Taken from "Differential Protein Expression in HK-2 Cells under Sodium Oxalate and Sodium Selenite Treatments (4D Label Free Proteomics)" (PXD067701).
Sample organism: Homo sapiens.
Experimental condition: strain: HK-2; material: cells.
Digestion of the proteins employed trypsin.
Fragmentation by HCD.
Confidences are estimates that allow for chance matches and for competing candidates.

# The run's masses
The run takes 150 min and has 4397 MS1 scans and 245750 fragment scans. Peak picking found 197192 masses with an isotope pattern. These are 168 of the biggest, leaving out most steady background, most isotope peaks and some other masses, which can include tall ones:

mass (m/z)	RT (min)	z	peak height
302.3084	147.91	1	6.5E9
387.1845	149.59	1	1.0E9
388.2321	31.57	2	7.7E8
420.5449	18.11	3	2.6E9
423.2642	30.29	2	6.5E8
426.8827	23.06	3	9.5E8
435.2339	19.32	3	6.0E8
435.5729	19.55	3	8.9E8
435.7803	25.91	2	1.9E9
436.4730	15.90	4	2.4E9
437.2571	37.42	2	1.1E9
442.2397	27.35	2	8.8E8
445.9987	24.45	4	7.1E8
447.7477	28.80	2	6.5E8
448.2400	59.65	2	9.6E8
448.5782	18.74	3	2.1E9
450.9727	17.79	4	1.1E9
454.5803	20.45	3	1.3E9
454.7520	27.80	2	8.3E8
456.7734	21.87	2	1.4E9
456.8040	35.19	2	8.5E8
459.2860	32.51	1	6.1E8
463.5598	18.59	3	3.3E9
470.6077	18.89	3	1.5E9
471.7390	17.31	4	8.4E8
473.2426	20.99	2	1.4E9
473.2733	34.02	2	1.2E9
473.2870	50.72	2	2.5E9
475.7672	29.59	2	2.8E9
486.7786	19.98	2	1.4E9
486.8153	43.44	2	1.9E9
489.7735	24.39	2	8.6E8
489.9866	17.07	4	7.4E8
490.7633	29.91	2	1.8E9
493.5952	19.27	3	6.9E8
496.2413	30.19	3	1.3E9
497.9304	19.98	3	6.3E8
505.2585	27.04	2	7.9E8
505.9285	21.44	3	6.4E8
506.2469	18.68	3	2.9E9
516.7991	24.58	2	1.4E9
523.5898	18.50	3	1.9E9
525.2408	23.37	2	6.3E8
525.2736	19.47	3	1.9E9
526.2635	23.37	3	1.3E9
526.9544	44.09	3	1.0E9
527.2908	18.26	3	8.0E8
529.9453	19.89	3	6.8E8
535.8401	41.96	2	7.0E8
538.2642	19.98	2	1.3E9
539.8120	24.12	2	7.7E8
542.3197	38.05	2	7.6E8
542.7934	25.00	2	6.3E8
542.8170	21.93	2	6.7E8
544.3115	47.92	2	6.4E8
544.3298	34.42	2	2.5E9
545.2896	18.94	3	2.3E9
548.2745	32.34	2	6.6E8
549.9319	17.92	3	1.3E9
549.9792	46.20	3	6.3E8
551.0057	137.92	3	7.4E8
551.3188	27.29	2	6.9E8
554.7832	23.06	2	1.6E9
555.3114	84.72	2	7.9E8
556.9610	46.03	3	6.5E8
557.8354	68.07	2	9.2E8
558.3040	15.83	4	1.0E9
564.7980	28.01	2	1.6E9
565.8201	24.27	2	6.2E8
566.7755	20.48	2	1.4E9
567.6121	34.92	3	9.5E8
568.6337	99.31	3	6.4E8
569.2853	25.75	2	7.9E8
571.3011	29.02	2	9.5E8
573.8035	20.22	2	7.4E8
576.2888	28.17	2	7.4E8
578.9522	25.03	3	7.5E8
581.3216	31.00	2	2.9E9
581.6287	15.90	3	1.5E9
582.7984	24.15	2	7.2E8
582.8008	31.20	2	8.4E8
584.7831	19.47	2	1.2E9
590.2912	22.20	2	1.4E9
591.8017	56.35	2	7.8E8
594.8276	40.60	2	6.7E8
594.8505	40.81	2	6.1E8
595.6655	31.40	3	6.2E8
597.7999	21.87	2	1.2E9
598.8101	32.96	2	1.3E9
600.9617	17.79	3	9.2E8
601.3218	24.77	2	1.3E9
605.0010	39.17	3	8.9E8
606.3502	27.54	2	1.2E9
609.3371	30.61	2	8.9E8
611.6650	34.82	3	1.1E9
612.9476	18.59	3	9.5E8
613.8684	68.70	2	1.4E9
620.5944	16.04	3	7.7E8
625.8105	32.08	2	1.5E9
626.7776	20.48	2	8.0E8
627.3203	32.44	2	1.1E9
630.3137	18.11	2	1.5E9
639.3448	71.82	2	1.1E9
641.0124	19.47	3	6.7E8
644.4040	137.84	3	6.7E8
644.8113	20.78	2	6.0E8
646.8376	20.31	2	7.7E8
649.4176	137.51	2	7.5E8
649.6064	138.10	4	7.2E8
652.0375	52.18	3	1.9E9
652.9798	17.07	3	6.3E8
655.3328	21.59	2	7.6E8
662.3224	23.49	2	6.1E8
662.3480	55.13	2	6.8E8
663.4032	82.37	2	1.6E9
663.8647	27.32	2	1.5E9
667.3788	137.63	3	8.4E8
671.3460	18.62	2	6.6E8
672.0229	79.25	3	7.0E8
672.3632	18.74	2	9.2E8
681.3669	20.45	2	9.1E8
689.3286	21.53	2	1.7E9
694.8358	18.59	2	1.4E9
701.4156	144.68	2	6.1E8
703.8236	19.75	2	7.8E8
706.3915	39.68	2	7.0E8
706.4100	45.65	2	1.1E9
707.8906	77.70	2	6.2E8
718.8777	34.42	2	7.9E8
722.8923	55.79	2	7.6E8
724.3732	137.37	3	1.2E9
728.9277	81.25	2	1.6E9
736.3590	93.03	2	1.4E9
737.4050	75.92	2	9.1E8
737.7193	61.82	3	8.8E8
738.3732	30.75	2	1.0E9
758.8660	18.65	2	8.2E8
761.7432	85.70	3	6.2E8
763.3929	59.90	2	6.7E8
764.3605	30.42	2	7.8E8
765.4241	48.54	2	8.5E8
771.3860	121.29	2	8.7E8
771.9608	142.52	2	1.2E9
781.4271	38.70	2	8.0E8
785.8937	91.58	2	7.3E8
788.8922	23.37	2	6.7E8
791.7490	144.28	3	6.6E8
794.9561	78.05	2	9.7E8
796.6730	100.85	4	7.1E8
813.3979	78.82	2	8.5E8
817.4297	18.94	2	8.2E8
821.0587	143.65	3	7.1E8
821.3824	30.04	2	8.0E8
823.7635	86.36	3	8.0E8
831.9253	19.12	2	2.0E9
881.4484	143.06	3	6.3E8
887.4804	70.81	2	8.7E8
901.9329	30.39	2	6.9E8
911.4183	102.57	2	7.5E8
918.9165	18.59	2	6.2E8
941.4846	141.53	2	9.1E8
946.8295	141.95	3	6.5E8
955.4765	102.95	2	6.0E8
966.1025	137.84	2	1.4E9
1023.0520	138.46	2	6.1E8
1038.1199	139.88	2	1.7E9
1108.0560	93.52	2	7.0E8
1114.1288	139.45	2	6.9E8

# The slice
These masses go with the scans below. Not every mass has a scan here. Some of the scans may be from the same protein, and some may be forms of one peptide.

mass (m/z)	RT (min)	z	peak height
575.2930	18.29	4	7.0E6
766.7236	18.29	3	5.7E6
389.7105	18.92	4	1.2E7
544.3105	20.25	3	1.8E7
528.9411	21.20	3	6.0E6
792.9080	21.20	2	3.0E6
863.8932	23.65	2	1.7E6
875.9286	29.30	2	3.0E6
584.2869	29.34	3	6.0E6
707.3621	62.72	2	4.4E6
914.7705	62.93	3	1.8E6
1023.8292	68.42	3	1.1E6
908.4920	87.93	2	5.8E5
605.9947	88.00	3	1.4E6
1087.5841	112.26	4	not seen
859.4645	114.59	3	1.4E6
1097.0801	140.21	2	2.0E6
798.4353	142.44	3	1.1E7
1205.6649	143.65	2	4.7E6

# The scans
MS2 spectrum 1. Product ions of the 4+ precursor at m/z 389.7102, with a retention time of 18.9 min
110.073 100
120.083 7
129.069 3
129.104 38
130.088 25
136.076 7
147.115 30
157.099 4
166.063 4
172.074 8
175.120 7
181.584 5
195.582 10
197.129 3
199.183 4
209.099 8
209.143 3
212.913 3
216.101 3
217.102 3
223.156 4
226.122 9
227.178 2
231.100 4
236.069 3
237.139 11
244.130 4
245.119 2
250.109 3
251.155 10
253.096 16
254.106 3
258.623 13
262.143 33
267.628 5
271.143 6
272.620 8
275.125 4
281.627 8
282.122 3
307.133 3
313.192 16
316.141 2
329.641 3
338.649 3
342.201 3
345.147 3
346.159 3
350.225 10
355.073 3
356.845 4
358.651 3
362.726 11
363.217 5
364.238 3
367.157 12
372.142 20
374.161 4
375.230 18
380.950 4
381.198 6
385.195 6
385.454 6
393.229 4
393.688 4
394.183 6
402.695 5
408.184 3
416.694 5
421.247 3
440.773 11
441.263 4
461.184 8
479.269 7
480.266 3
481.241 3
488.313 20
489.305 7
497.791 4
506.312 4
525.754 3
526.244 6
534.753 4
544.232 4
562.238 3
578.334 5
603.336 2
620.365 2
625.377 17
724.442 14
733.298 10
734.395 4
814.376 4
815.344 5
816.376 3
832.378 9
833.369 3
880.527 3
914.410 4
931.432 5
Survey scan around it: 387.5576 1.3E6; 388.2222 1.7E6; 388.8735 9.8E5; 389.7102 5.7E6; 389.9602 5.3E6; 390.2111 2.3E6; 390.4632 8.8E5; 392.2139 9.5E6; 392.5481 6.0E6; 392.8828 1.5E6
Proposed sequence: DHHATNGVVHLIDK
Match confidence: 99%
Runners-up: none
Source protein: Transforming growth factor-beta-induced protein ig-h3 (TGFBI, Q15582)
What each peak is: 110.07 immonium H, 129.10 y1-H2O, 130.09 y1-NH3, 147.12 y1, 157.10 GV internal, 172.07 NG internal, 195.58 b3++, 199.18 LI-CO internal, 209.14 VH-CO internal, 216.10 TN internal, 223.16 HL-CO internal, 227.18 LI internal, 231.10 b4++, 237.14 VH internal, 244.13 y2-H2O, 245.12 y2-NH3, 251.16 HL internal, 253.10 b2, 262.14 y2, 271.14 NGV internal, 272.62 b5-H2O++, 281.63 b5++, 313.19 y5++, 329.64 b6-H2O++, 338.65 b6++, 350.23 VHL internal, 356.85 b10+++, 358.65 b7-NH3++, 362.73 y6++, 364.24 HLI internal, 367.16 b7++, 372.14 b3-H2O, 375.23 y3, 385.45 prec-NH3++++, 393.23 GVVH internal, 408.18 b8-NH3++, 416.69 b8++, 440.77 y8++, 461.18 b4, 479.27 HLID internal, 488.31 y4, 497.79 y9++, 525.75 b10-H2O++, 526.24 b10-NH3++, 534.75 b10++, 544.23 b5-H2O, 562.24 b5, 625.38 y5, 724.44 y6, 733.30 b7, 814.38 b8-H2O, 815.34 b8-NH3, 832.38 b8, 880.53 y8, 914.41 b9-NH3, 931.43 b9

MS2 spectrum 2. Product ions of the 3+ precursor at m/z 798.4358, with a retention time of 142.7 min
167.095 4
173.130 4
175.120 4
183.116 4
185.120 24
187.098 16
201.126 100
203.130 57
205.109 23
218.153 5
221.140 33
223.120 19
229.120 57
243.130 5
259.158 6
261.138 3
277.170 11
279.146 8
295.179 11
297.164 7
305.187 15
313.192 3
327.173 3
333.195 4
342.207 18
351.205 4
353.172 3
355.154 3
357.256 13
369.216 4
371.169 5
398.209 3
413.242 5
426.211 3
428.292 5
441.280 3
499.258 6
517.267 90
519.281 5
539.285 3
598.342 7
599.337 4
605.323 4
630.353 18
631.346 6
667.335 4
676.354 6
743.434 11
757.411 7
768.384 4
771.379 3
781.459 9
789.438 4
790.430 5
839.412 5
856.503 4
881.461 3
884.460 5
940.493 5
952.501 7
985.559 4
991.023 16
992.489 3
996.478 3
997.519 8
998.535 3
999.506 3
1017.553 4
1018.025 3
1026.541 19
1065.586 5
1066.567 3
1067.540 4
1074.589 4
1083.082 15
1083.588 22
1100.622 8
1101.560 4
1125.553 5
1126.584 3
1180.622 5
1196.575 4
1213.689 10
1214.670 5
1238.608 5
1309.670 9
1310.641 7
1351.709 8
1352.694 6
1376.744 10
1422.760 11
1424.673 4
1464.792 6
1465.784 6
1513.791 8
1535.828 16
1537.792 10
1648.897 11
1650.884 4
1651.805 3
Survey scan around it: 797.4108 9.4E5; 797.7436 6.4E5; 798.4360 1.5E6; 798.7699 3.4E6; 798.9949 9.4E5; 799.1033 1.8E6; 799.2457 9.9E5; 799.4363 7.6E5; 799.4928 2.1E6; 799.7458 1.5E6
Proposed sequence: DILATN[Ammonia-loss]GVIHYIDELLIPDSAK
Match confidence: 70%
Runners-up: something unlisted [30%]
Source protein: Transforming growth factor-beta-induced protein ig-h3 (TGFBI, Q15582), if the peptide is right
What each peak is: 201.13 a2, 218.15 y2, 229.12 b2, 305.19 y3, 342.21 b3, 413.24 b4, 499.26 y5-H2O, 517.27 y5, 598.34 y11-H2O++, 630.35 y6, 743.43 y7, 757.41 y13++, 856.50 y8, 940.49 y17++, 985.56 y9, 991.02 y18++, 999.51 b10-H2O, 1017.55 b10, 1018.03 y19-NH3++, 1026.54 y19++, 1074.59 y20-NH3++, 1083.08 y20++, 1083.59 y10-NH3, 1180.62 b11, 1213.69 y11, 1376.74 y12, 1513.79 y13, 1537.79 b14, 1650.88 b15

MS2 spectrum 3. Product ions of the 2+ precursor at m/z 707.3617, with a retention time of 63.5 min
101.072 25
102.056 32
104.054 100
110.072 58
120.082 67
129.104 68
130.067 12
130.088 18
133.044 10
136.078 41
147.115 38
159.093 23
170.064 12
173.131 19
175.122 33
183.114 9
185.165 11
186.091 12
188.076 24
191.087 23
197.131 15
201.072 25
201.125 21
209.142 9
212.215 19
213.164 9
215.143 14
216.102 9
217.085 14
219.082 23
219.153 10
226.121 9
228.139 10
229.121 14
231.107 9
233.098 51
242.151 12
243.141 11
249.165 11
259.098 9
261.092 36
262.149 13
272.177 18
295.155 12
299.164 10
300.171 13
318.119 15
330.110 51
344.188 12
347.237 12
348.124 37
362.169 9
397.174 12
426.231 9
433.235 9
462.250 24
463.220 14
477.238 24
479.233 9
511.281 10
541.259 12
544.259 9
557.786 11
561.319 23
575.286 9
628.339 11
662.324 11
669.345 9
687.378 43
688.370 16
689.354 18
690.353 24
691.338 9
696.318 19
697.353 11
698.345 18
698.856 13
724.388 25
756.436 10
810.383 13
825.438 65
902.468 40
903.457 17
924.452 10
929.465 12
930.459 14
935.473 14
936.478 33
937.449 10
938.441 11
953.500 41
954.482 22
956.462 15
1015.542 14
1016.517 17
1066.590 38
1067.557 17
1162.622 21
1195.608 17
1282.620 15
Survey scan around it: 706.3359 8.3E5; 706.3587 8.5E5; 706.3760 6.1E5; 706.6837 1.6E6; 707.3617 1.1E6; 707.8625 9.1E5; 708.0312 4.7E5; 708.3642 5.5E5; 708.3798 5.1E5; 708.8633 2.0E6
Proposed sequence: MSELQTYVDSLK
Match confidence: 99%
Runners-up: none
Source protein: Centromere protein F (CENPF, P49454)
What each peak is: 101.07 immonium Q, 102.06 immonium E, 104.05 immonium M, 129.10 y1-H2O, 130.09 y1-NH3, 136.08 immonium Y, 147.12 y1, 191.09 a2, 201.07 b2-H2O, 219.08 b2, 330.11 b3-H2O, 348.12 b3, 462.25 y4, 561.32 y5, 698.35 prec-H2O++, 724.39 y6, 825.44 y7, 935.47 y8-H2O, 936.48 y8-NH3, 953.50 y8, 1066.59 y9, 1195.61 y10

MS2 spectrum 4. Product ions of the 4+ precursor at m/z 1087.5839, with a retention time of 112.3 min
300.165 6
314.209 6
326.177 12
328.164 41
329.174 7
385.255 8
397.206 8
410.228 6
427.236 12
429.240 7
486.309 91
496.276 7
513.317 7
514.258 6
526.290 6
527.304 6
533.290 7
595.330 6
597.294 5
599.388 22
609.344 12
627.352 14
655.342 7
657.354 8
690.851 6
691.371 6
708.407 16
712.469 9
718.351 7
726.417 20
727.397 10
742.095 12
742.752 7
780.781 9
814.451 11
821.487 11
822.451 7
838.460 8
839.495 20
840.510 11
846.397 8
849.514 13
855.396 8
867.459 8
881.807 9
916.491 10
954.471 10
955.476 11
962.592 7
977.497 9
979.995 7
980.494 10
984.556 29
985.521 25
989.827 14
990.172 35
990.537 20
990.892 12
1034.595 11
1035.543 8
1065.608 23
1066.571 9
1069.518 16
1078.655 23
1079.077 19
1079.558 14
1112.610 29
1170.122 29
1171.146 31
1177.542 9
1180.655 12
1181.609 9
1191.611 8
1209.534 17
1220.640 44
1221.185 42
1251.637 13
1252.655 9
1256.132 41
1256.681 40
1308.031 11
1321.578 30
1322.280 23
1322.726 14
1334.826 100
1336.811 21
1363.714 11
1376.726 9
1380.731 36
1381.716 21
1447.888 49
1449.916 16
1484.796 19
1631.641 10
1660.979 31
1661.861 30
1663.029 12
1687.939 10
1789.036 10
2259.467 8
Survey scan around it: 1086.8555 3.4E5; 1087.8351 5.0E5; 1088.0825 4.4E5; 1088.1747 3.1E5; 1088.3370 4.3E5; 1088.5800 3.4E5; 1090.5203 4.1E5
Proposed sequence: NNVVSVNKEPVAEPDIMATNGVVHVITNVLQPPAN[Deamidated]RPQER
Match confidence: 30%
Runners-up: NNVVSVNKEPVAEPDIMATN[Deamidated]GVVHVITNVLQPPANRPQER [25%]; NNVVSVNKEPVAEPDIMATNGVVHVITNVLQ[Deamidated]PPANRPQER [15%]; NNVVSVNKEPVAEPDIMATNGVVHVITNVLQPPANRPQ[Deamidated]ER [10%]; something unlisted [20%]
The fragments leave the site open.
Source protein: Transforming growth factor-beta-induced protein ig-h3 (TGFBI, Q15582), if the peptide is right
What each peak is, taking the likeliest candidate: 300.17 a3, 328.16 b3, 427.24 b4, 514.26 b5, 595.33 b6-H2O, 597.29 y10++, 657.35 y17+++, 690.85 b13++, 867.46 y15++, 954.47 b18++, 985.52 y17++, 989.83 y27+++, 1170.12 y21++, 1220.64 y22++, 1251.64 b12, 1380.73 b13

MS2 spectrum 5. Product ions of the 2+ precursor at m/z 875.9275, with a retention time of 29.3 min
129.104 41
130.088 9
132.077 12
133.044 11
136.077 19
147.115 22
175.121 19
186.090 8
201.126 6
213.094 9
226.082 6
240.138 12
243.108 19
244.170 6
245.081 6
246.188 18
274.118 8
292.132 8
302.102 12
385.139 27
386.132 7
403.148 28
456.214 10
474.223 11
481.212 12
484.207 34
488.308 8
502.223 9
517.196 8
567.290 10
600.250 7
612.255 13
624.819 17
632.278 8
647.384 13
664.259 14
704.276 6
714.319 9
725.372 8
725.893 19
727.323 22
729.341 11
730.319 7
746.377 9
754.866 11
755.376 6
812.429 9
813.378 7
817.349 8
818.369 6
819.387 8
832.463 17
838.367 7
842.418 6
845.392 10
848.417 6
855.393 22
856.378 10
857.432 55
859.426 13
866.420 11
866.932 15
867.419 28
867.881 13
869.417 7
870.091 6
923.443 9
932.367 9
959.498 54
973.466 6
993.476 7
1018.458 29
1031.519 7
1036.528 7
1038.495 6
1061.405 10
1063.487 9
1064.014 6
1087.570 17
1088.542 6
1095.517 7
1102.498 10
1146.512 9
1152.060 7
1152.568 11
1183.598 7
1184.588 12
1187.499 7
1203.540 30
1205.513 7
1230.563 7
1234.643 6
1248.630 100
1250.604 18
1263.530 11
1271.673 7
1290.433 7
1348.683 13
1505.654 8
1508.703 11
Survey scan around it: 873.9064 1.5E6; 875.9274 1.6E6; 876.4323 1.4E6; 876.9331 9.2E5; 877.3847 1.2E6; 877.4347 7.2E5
Proposed sequence: NQC[Carbamidomethyl]NFKPQMDLEVK
Match confidence: 99%
Runners-up: none
Source protein: Centromere protein F (CENPF, P49454)
What each peak is: 129.10 y1-H2O, 130.09 y1-NH3, 133.04 immonium C(cam), 147.12 y1, 226.08 b2-NH3, 243.11 b2, 488.31 y4, 632.28 b10++, 664.26 b5, 754.87 y12++, 845.39 y7-NH3, 867.42 prec-NH3++, 959.50 y8, 1087.57 y9, 1234.64 y10, 1263.53 b10, 1348.68 y11, 1505.65 b12, 1508.70 y12

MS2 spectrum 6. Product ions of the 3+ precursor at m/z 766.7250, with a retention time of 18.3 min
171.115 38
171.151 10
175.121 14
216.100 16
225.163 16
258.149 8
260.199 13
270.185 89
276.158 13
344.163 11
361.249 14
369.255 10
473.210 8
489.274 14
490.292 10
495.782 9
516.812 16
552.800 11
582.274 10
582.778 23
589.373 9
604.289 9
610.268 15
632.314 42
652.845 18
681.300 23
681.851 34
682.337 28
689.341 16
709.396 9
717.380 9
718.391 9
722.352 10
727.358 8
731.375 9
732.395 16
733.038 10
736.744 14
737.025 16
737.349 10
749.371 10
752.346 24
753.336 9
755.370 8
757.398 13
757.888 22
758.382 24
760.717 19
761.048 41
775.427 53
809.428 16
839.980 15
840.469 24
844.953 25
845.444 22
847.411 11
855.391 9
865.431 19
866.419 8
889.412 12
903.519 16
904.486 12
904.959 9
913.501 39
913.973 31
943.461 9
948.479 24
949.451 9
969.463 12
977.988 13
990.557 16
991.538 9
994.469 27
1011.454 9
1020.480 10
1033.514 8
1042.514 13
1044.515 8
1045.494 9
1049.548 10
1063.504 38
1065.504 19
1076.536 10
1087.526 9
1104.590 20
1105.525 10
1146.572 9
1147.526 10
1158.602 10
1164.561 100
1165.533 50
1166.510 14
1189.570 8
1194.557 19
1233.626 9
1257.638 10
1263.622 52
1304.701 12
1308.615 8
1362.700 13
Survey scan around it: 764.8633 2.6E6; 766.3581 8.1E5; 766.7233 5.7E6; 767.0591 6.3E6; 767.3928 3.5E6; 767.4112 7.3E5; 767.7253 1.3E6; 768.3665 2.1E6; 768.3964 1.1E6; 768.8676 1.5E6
Proposed sequence: TNQEHAALEAENSKGEVETLK
Match confidence: 99%
Runners-up: none
Source protein: Centromere protein F (CENPF, P49454)
What each peak is: 216.10 b2, 260.20 y2, 344.16 b3, 361.25 y3, 473.21 b4, 490.29 y4, 495.78 y9++, 552.80 y10++, 589.37 y5, 610.27 b5, 652.85 y12++, 681.30 b6, 717.38 y13++, 718.39 y6, 733.04 y20+++, 752.35 b7, 757.40 y7-H2O, 758.38 y7-NH3, 760.72 prec-H2O+++, 761.05 prec-NH3+++, 775.43 y7, 809.43 y15++, 844.95 y16++, 847.41 b8-H2O, 855.39 b16++, 865.43 b8, 903.52 y8, 904.49 y17-H2O++, 904.96 y17-NH3++, 969.46 b18++, 977.99 y18++, 990.56 y9, 994.47 b9, 1011.45 b19-NH3++, 1033.51 y19-NH3++, 1065.50 b10, 1076.54 b20++, 1104.59 y10, 1194.56 b11, 1233.63 y11, 1304.70 y12, 1308.62 b12

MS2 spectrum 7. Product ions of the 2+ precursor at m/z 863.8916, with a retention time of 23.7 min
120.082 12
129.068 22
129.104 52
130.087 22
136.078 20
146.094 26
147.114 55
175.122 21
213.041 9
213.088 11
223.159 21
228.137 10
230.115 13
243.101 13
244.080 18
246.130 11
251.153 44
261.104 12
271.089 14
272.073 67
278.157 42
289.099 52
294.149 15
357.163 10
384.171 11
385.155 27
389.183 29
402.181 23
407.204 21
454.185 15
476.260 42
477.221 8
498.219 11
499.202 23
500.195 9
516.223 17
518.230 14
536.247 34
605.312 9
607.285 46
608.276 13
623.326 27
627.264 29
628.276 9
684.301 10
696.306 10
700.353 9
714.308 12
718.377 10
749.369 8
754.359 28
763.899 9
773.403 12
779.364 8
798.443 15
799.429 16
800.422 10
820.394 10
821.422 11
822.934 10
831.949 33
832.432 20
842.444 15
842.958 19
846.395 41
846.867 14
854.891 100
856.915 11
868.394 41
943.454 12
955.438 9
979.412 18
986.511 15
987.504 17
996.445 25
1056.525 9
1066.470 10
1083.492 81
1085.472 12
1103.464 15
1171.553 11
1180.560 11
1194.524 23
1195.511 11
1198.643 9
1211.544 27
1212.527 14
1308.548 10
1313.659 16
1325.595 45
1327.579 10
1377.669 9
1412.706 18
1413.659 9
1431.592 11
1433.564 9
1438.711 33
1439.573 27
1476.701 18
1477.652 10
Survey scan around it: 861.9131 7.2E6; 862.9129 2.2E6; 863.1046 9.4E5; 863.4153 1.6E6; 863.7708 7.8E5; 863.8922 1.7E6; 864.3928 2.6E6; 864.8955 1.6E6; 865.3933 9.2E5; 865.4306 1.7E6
Proposed sequence: QC[Carbamidomethyl]LNQSQNFAEEMK
Match confidence: 99%
Runners-up: none
Source protein: Centromere protein F (CENPF, P49454)
What each peak is: 120.08 immonium F, 129.10 y1-H2O, 130.09 y1-NH3, 147.11 y1, 228.14 LN internal, 261.10 a2, 271.09 b2-H2O, 272.07 b2-NH3, 278.16 y2, 289.10 b2, 384.17 b3-H2O, 385.16 b3-NH3, 389.18 y3-H2O, 402.18 b3, 407.20 y3, 498.22 b4-H2O, 499.20 b4-NH3, 516.22 b4, 518.23 y4-H2O, 536.25 y4, 607.29 y5, 627.26 b5-NH3, 714.31 b6-NH3, 754.36 y6, 854.89 prec-H2O++, 868.39 y7, 979.41 y8-NH3, 996.45 y8, 1066.47 y9-NH3, 1083.49 y9, 1103.46 b9-NH3, 1194.52 y10-NH3, 1211.54 y10, 1308.55 y11-NH3, 1325.60 y11, 1431.59 b12-H2O

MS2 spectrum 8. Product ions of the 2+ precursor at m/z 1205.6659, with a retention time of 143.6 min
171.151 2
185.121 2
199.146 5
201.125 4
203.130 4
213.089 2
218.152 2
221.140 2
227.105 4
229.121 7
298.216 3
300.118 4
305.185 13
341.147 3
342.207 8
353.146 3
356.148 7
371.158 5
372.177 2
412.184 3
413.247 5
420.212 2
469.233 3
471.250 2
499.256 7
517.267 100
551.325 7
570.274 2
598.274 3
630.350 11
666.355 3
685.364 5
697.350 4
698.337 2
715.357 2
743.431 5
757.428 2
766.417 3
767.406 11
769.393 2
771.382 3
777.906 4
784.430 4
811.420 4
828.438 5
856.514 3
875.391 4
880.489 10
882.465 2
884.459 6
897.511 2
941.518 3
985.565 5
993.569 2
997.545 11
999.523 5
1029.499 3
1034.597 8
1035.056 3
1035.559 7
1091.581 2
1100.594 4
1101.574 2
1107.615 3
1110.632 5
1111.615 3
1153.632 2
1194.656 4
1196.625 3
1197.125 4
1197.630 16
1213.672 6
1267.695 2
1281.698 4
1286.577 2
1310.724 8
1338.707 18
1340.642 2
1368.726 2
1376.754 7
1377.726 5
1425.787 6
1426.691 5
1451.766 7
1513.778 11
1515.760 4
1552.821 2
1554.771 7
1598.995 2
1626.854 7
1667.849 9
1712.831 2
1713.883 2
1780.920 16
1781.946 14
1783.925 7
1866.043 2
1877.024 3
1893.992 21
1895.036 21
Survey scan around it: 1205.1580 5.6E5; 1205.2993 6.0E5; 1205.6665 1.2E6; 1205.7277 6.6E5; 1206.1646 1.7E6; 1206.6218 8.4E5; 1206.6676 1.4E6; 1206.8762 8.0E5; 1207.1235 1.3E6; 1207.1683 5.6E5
Proposed sequence: DILATNGVIHYIDELLIPDSAK
Match confidence: 99%
Runners-up: none
Source protein: Transforming growth factor-beta-induced protein ig-h3 (TGFBI, Q15582)
What each peak is: 201.13 a2, 213.09 PD internal, 218.15 y2, 229.12 b2, 298.22 ILA internal, 305.19 y3, 342.21 b3, 371.16 PDSA internal, 413.25 b4, 420.21 y4, 471.25 IDEL internal, 499.26 y5-H2O, 517.27 y5, 630.35 y6, 685.36 b7, 743.43 y7, 766.42 b8-H2O, 767.41 b8-NH3, 769.39 b14-NH3++, 777.91 b14++, 784.43 b8, 856.51 y8, 880.49 b9-NH3, 882.47 b16-NH3++, 897.51 b9, 985.57 y9, 999.52 y18++, 1035.06 y19++, 1035.56 y19++ iso1, 1091.58 y20++, 1100.59 y10, 1196.63 prec-H2O++, 1197.13 prec-NH3++, 1197.63 b11, 1213.67 y11, 1310.72 b12, 1376.75 y12, 1513.78 y13, 1554.77 b14, 1626.85 y14, 1667.85 b15, 1780.92 b16, 1877.02 b17-NH3

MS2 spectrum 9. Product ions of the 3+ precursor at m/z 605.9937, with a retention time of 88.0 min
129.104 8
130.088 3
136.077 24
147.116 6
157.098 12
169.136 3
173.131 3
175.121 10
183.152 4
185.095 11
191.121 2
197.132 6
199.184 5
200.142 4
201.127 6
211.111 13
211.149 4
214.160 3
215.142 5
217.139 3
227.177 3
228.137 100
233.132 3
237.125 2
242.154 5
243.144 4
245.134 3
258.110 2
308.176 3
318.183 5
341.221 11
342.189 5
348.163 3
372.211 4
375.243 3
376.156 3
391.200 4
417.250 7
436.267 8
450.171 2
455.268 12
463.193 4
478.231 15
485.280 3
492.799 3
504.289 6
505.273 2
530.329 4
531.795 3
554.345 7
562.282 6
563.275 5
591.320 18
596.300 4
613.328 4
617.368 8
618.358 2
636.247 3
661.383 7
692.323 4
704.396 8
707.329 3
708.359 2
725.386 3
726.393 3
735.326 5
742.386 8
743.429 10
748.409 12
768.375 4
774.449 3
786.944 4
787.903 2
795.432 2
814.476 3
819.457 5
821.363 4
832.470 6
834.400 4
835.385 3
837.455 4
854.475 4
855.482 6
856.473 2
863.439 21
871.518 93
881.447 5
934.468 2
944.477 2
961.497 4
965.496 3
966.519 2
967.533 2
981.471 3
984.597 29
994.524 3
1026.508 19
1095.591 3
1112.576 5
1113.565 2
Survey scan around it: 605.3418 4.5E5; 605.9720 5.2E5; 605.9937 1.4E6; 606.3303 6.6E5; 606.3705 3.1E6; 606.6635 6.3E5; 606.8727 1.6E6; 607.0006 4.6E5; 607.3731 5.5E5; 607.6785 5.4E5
Proposed sequence: NKEIQELEQLLSSER
Match confidence: 90%
Runners-up: none
Source protein: Centromere protein F (CENPF, P49454)
What each peak is: 175.12 y1, 243.14 b2, 391.20 y3, 478.23 y4, 485.28 b4, 591.32 y5, 596.30 b5-NH3, 613.33 b5, 704.40 y6, 742.39 b6, 748.41 b13-NH3++, 832.47 y7, 837.46 b7-H2O, 855.48 b7, 944.48 y8-NH3, 961.50 y8, 966.52 b8-H2O, 1112.58 b9

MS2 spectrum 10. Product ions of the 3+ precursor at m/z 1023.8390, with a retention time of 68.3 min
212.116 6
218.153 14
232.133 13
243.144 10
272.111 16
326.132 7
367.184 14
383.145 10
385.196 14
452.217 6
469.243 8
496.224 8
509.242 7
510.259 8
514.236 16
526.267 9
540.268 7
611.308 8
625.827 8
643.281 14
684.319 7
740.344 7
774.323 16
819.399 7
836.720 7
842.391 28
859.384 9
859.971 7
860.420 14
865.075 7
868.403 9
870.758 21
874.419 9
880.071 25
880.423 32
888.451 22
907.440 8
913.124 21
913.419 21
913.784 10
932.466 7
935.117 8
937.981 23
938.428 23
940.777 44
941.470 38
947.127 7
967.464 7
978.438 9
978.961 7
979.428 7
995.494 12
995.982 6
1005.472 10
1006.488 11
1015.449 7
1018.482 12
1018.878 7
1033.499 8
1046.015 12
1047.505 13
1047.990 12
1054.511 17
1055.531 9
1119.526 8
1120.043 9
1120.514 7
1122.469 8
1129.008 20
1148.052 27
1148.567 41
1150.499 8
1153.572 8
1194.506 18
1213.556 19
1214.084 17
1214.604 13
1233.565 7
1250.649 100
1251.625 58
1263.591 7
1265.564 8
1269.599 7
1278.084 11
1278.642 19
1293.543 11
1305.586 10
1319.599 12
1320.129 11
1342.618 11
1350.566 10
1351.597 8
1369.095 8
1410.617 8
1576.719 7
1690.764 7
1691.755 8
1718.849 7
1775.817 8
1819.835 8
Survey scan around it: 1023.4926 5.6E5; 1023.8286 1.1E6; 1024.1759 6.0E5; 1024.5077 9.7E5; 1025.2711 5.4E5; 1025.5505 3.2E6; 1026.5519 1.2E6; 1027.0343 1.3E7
Proposed sequence: HGMTLTSMYQNSNIQIHHYPNGIVTVN
Match confidence: 55%
Runners-up: something unlisted [45%]
Source protein: Transforming growth factor-beta-induced protein ig-h3 (TGFBI, Q15582), if the peptide is right
What each peak is: 232.13 y2, 326.13 b3, 540.27 b5, 625.83 y11++, 859.38 b8, 859.97 y15++, 978.96 b17++, 1047.51 b18++, 1120.04 b19-H2O++, 1120.51 b19-NH3++, 1129.01 b19++, 1150.50 b10, 1250.65 y11, 1319.60 b23++, 1351.60 b12, 1819.84 b16

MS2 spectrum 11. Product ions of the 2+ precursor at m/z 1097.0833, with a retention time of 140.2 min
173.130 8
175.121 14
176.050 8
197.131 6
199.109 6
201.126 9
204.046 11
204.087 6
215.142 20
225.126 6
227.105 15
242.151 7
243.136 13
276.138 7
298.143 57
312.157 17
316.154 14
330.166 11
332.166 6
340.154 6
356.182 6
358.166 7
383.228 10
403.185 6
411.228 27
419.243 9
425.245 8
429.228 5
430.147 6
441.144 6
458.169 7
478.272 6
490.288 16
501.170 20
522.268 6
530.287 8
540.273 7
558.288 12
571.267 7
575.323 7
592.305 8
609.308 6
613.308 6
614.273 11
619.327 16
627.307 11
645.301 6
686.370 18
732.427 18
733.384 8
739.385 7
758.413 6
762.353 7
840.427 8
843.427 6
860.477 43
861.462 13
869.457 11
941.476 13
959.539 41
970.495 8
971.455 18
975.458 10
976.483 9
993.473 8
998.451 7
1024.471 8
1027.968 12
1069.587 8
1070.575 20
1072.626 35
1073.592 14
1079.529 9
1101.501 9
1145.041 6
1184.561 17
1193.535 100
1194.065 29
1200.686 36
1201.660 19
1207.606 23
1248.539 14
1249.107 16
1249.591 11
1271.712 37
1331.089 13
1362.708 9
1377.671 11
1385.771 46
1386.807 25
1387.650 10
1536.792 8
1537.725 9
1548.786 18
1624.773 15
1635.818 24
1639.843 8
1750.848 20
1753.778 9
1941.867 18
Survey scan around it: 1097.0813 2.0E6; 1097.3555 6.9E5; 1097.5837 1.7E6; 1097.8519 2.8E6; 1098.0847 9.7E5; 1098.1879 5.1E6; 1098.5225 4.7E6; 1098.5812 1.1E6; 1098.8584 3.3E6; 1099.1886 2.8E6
Proposed sequence: EISLDSYNAQLVQLEAMLR
Match confidence: 99%
Runners-up: none
Source protein: Centromere protein F (CENPF, P49454)
What each peak is: 175.12 y1, 215.14 a2, 225.13 b2-H2O, 243.14 b2, 298.14 SLD-H2O internal, 312.16 b3-H2O, 316.15 SLD internal, 330.17 b3, 403.19 SLDS internal, 419.24 y3, 425.25 b4-H2O, 490.29 y4, 530.29 a5, 540.27 b5-H2O, 558.29 b5, 619.33 y5, 627.31 b6-H2O, 645.30 b6, 843.43 y7-NH3, 860.48 y7, 959.54 y8, 975.46 b9-H2O, 993.47 b9, 1072.63 y9, 1200.69 y10, 1271.71 y11, 1385.77 y12, 1750.85 y15

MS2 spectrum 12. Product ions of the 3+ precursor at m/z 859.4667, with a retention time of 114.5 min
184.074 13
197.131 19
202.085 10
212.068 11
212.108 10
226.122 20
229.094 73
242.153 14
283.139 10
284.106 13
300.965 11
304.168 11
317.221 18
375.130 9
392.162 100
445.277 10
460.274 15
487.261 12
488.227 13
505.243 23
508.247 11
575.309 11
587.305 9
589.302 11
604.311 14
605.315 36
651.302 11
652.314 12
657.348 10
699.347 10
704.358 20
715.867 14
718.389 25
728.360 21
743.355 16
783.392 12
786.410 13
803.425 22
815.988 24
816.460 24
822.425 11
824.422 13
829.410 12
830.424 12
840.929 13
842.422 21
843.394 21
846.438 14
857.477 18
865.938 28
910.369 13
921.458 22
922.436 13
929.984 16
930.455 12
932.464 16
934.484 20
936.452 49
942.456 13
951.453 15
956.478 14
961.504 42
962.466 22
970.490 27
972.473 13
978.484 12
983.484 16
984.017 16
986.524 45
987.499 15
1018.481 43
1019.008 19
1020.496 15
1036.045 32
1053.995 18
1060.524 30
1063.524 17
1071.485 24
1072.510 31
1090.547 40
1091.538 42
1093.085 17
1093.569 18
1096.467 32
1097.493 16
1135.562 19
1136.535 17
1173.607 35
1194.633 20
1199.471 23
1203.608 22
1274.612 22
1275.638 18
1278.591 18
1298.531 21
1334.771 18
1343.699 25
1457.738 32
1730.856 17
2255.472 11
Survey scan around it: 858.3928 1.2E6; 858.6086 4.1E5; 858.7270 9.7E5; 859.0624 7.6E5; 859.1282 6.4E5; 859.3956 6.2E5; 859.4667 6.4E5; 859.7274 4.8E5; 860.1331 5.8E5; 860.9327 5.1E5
Proposed sequence: NNYIVLQSSVNGLIQEVEDGKQK via the M+1 peak
Match confidence: 99%
Runners-up: none
Source protein: Centromere protein F (CENPF, P49454)
What each peak is: 212.07 b2-NH3, 229.09 b2, 375.13 b3-NH3, 392.16 b3, 505.24 b4, 575.31 y5, 587.31 y10++, 604.31 b5, 605.32 b5 iso1, 704.36 y6, 786.41 y7-NH3, 803.43 y7, 822.43 y15++, 865.94 y16++, 921.46 y17-NH3++, 929.98 y17++, 932.46 y8, 986.52 y18++, 1036.05 y19++, 1060.52 y9, 1173.61 y10, 1343.70 y12, 1457.74 y13

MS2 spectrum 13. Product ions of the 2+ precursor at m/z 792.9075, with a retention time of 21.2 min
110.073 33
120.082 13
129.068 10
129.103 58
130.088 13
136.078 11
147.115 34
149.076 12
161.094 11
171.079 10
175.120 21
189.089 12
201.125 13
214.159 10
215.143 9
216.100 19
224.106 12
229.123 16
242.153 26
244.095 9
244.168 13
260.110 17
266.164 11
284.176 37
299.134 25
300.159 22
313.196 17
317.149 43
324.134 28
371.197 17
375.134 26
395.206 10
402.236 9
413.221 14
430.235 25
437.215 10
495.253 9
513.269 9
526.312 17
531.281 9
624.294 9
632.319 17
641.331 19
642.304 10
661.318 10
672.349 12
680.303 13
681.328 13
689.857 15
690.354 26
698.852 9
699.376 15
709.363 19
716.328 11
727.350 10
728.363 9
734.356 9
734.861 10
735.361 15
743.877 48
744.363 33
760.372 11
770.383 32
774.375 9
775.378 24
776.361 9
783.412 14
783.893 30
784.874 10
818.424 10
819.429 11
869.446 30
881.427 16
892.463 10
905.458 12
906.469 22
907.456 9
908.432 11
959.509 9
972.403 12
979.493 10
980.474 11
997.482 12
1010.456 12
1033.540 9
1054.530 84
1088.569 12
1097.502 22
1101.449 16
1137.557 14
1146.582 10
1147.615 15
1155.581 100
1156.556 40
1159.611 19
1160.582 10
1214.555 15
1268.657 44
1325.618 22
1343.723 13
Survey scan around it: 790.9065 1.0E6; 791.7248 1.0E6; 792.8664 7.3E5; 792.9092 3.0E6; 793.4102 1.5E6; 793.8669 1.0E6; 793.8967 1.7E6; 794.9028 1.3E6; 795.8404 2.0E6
Proposed sequence: TSQLTGQVEDLEHK
Match confidence: 99%
Runners-up: none
Source protein: Centromere protein F (CENPF, P49454)
What each peak is: 110.07 immonium H, 129.10 y1-H2O, 130.09 y1-NH3, 147.12 y1, 161.09 a2, 171.08 b2-H2O, 189.09 b2, 266.16 y2-H2O, 284.18 y2, 299.13 b3-H2O, 317.15 b3, 395.21 y3-H2O, 402.24 a4, 413.22 y3, 430.24 b4, 513.27 b5-H2O, 526.31 y4, 531.28 b5, 641.33 y5, 689.86 y12-H2O++, 690.35 y12-NH3++, 770.38 y6, 783.89 prec-H2O++, 869.45 y7, 979.49 y8-H2O, 980.47 y8-NH3, 1054.53 y9, 1137.56 y10-H2O, 1155.58 y10, 1268.66 y11

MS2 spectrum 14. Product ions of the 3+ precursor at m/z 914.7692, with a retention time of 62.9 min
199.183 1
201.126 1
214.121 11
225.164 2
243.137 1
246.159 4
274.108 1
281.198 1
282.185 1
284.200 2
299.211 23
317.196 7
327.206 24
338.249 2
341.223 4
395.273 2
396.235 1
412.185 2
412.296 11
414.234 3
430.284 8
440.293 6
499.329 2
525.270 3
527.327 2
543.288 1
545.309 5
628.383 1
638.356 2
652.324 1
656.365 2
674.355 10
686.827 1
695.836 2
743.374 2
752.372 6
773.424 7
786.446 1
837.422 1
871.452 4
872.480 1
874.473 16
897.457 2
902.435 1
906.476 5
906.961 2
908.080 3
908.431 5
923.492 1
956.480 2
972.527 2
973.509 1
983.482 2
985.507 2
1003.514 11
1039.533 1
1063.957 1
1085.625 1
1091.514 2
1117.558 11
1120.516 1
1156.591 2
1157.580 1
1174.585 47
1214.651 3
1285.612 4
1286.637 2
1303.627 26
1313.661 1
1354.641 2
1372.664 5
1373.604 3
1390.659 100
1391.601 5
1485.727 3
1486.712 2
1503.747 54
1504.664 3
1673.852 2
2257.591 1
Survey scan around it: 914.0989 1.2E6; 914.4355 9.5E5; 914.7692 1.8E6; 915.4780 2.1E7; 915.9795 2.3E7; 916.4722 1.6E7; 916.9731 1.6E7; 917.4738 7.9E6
Proposed sequence: ENSDLSEKLEYFSC[Carbamidomethyl]DHQELLQR via the M+2 peak
Match confidence: 55%
Runners-up: something unlisted [45%]
Source protein: Centromere protein F (CENPF, P49454), if the peptide is right
What each peak is: 786.45 y6, 906.48 y7-NH3, 908.08 prec-H2O+++, 908.43 prec-NH3+++, 923.49 y7, 983.48 y15++, 1091.51 y17++, 1285.61 y10

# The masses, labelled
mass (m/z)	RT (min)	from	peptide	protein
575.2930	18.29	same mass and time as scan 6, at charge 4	TNQEHAALEAENSKGEVETLK	CENPF
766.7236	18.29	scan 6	TNQEHAALEAENSKGEVETLK	CENPF
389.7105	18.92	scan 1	DHHATNGVVHLIDK	TGFBI
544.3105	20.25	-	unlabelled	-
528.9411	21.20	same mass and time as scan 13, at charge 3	TSQLTGQVEDLEHK	CENPF
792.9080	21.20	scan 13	TSQLTGQVEDLEHK	CENPF
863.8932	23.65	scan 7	QC[Carbamidomethyl]LNQSQNFAEEMK	CENPF
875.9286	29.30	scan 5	NQC[Carbamidomethyl]NFKPQMDLEVK	CENPF
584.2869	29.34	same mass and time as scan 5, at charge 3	NQC[Carbamidomethyl]NFKPQMDLEVK	CENPF
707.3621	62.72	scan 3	MSELQTYVDSLK	CENPF
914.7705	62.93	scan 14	ENSDLSEKLEYFSC[Carbamidomethyl]DHQELLQR via the M+2 peak (uncertain)	CENPF, if the peptide is right
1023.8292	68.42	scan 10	HGMTLTSMYQNSNIQIHHYPNGIVTVN (uncertain)	TGFBI, if the peptide is right
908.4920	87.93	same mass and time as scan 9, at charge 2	NKEIQELEQLLSSER	CENPF
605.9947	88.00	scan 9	NKEIQELEQLLSSER	CENPF
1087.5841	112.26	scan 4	NNVVSVNKEPVAEPDIMATNGVVHVITNVLQPPAN[Deamidated]RPQER (only a guess)	TGFBI, if the peptide is right
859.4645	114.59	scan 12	NNYIVLQSSVNGLIQEVEDGKQK via the M+1 peak	CENPF
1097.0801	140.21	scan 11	EISLDSYNAQLVQLEAMLR	CENPF
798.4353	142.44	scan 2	DILATN[Ammonia-loss]GVIHYIDELLIPDSAK (uncertain)	TGFBI, if the peptide is right
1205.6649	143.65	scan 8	DILATNGVIHYIDELLIPDSAK	TGFBI

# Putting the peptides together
- Scans 1 and 8: 2 peptides of Transforming growth factor-beta-induced protein ig-h3 (TGFBI, Q15582). These scans cover residues 221-234 and 356-377 of its 683 residues. Scans 2, 4 and 10 may belong here too.
- Scans 3, 5, 6, 7, 9, 11, 12 and 13: 8 peptides of Centromere protein F (CENPF, P49454). These scans cover residues 514-527, 725-738, 1186-1218, 1432-1443, 1578-1592, 2350-2370 and 2494-2516 of its 3114 residues. Scan 14 may belong here too.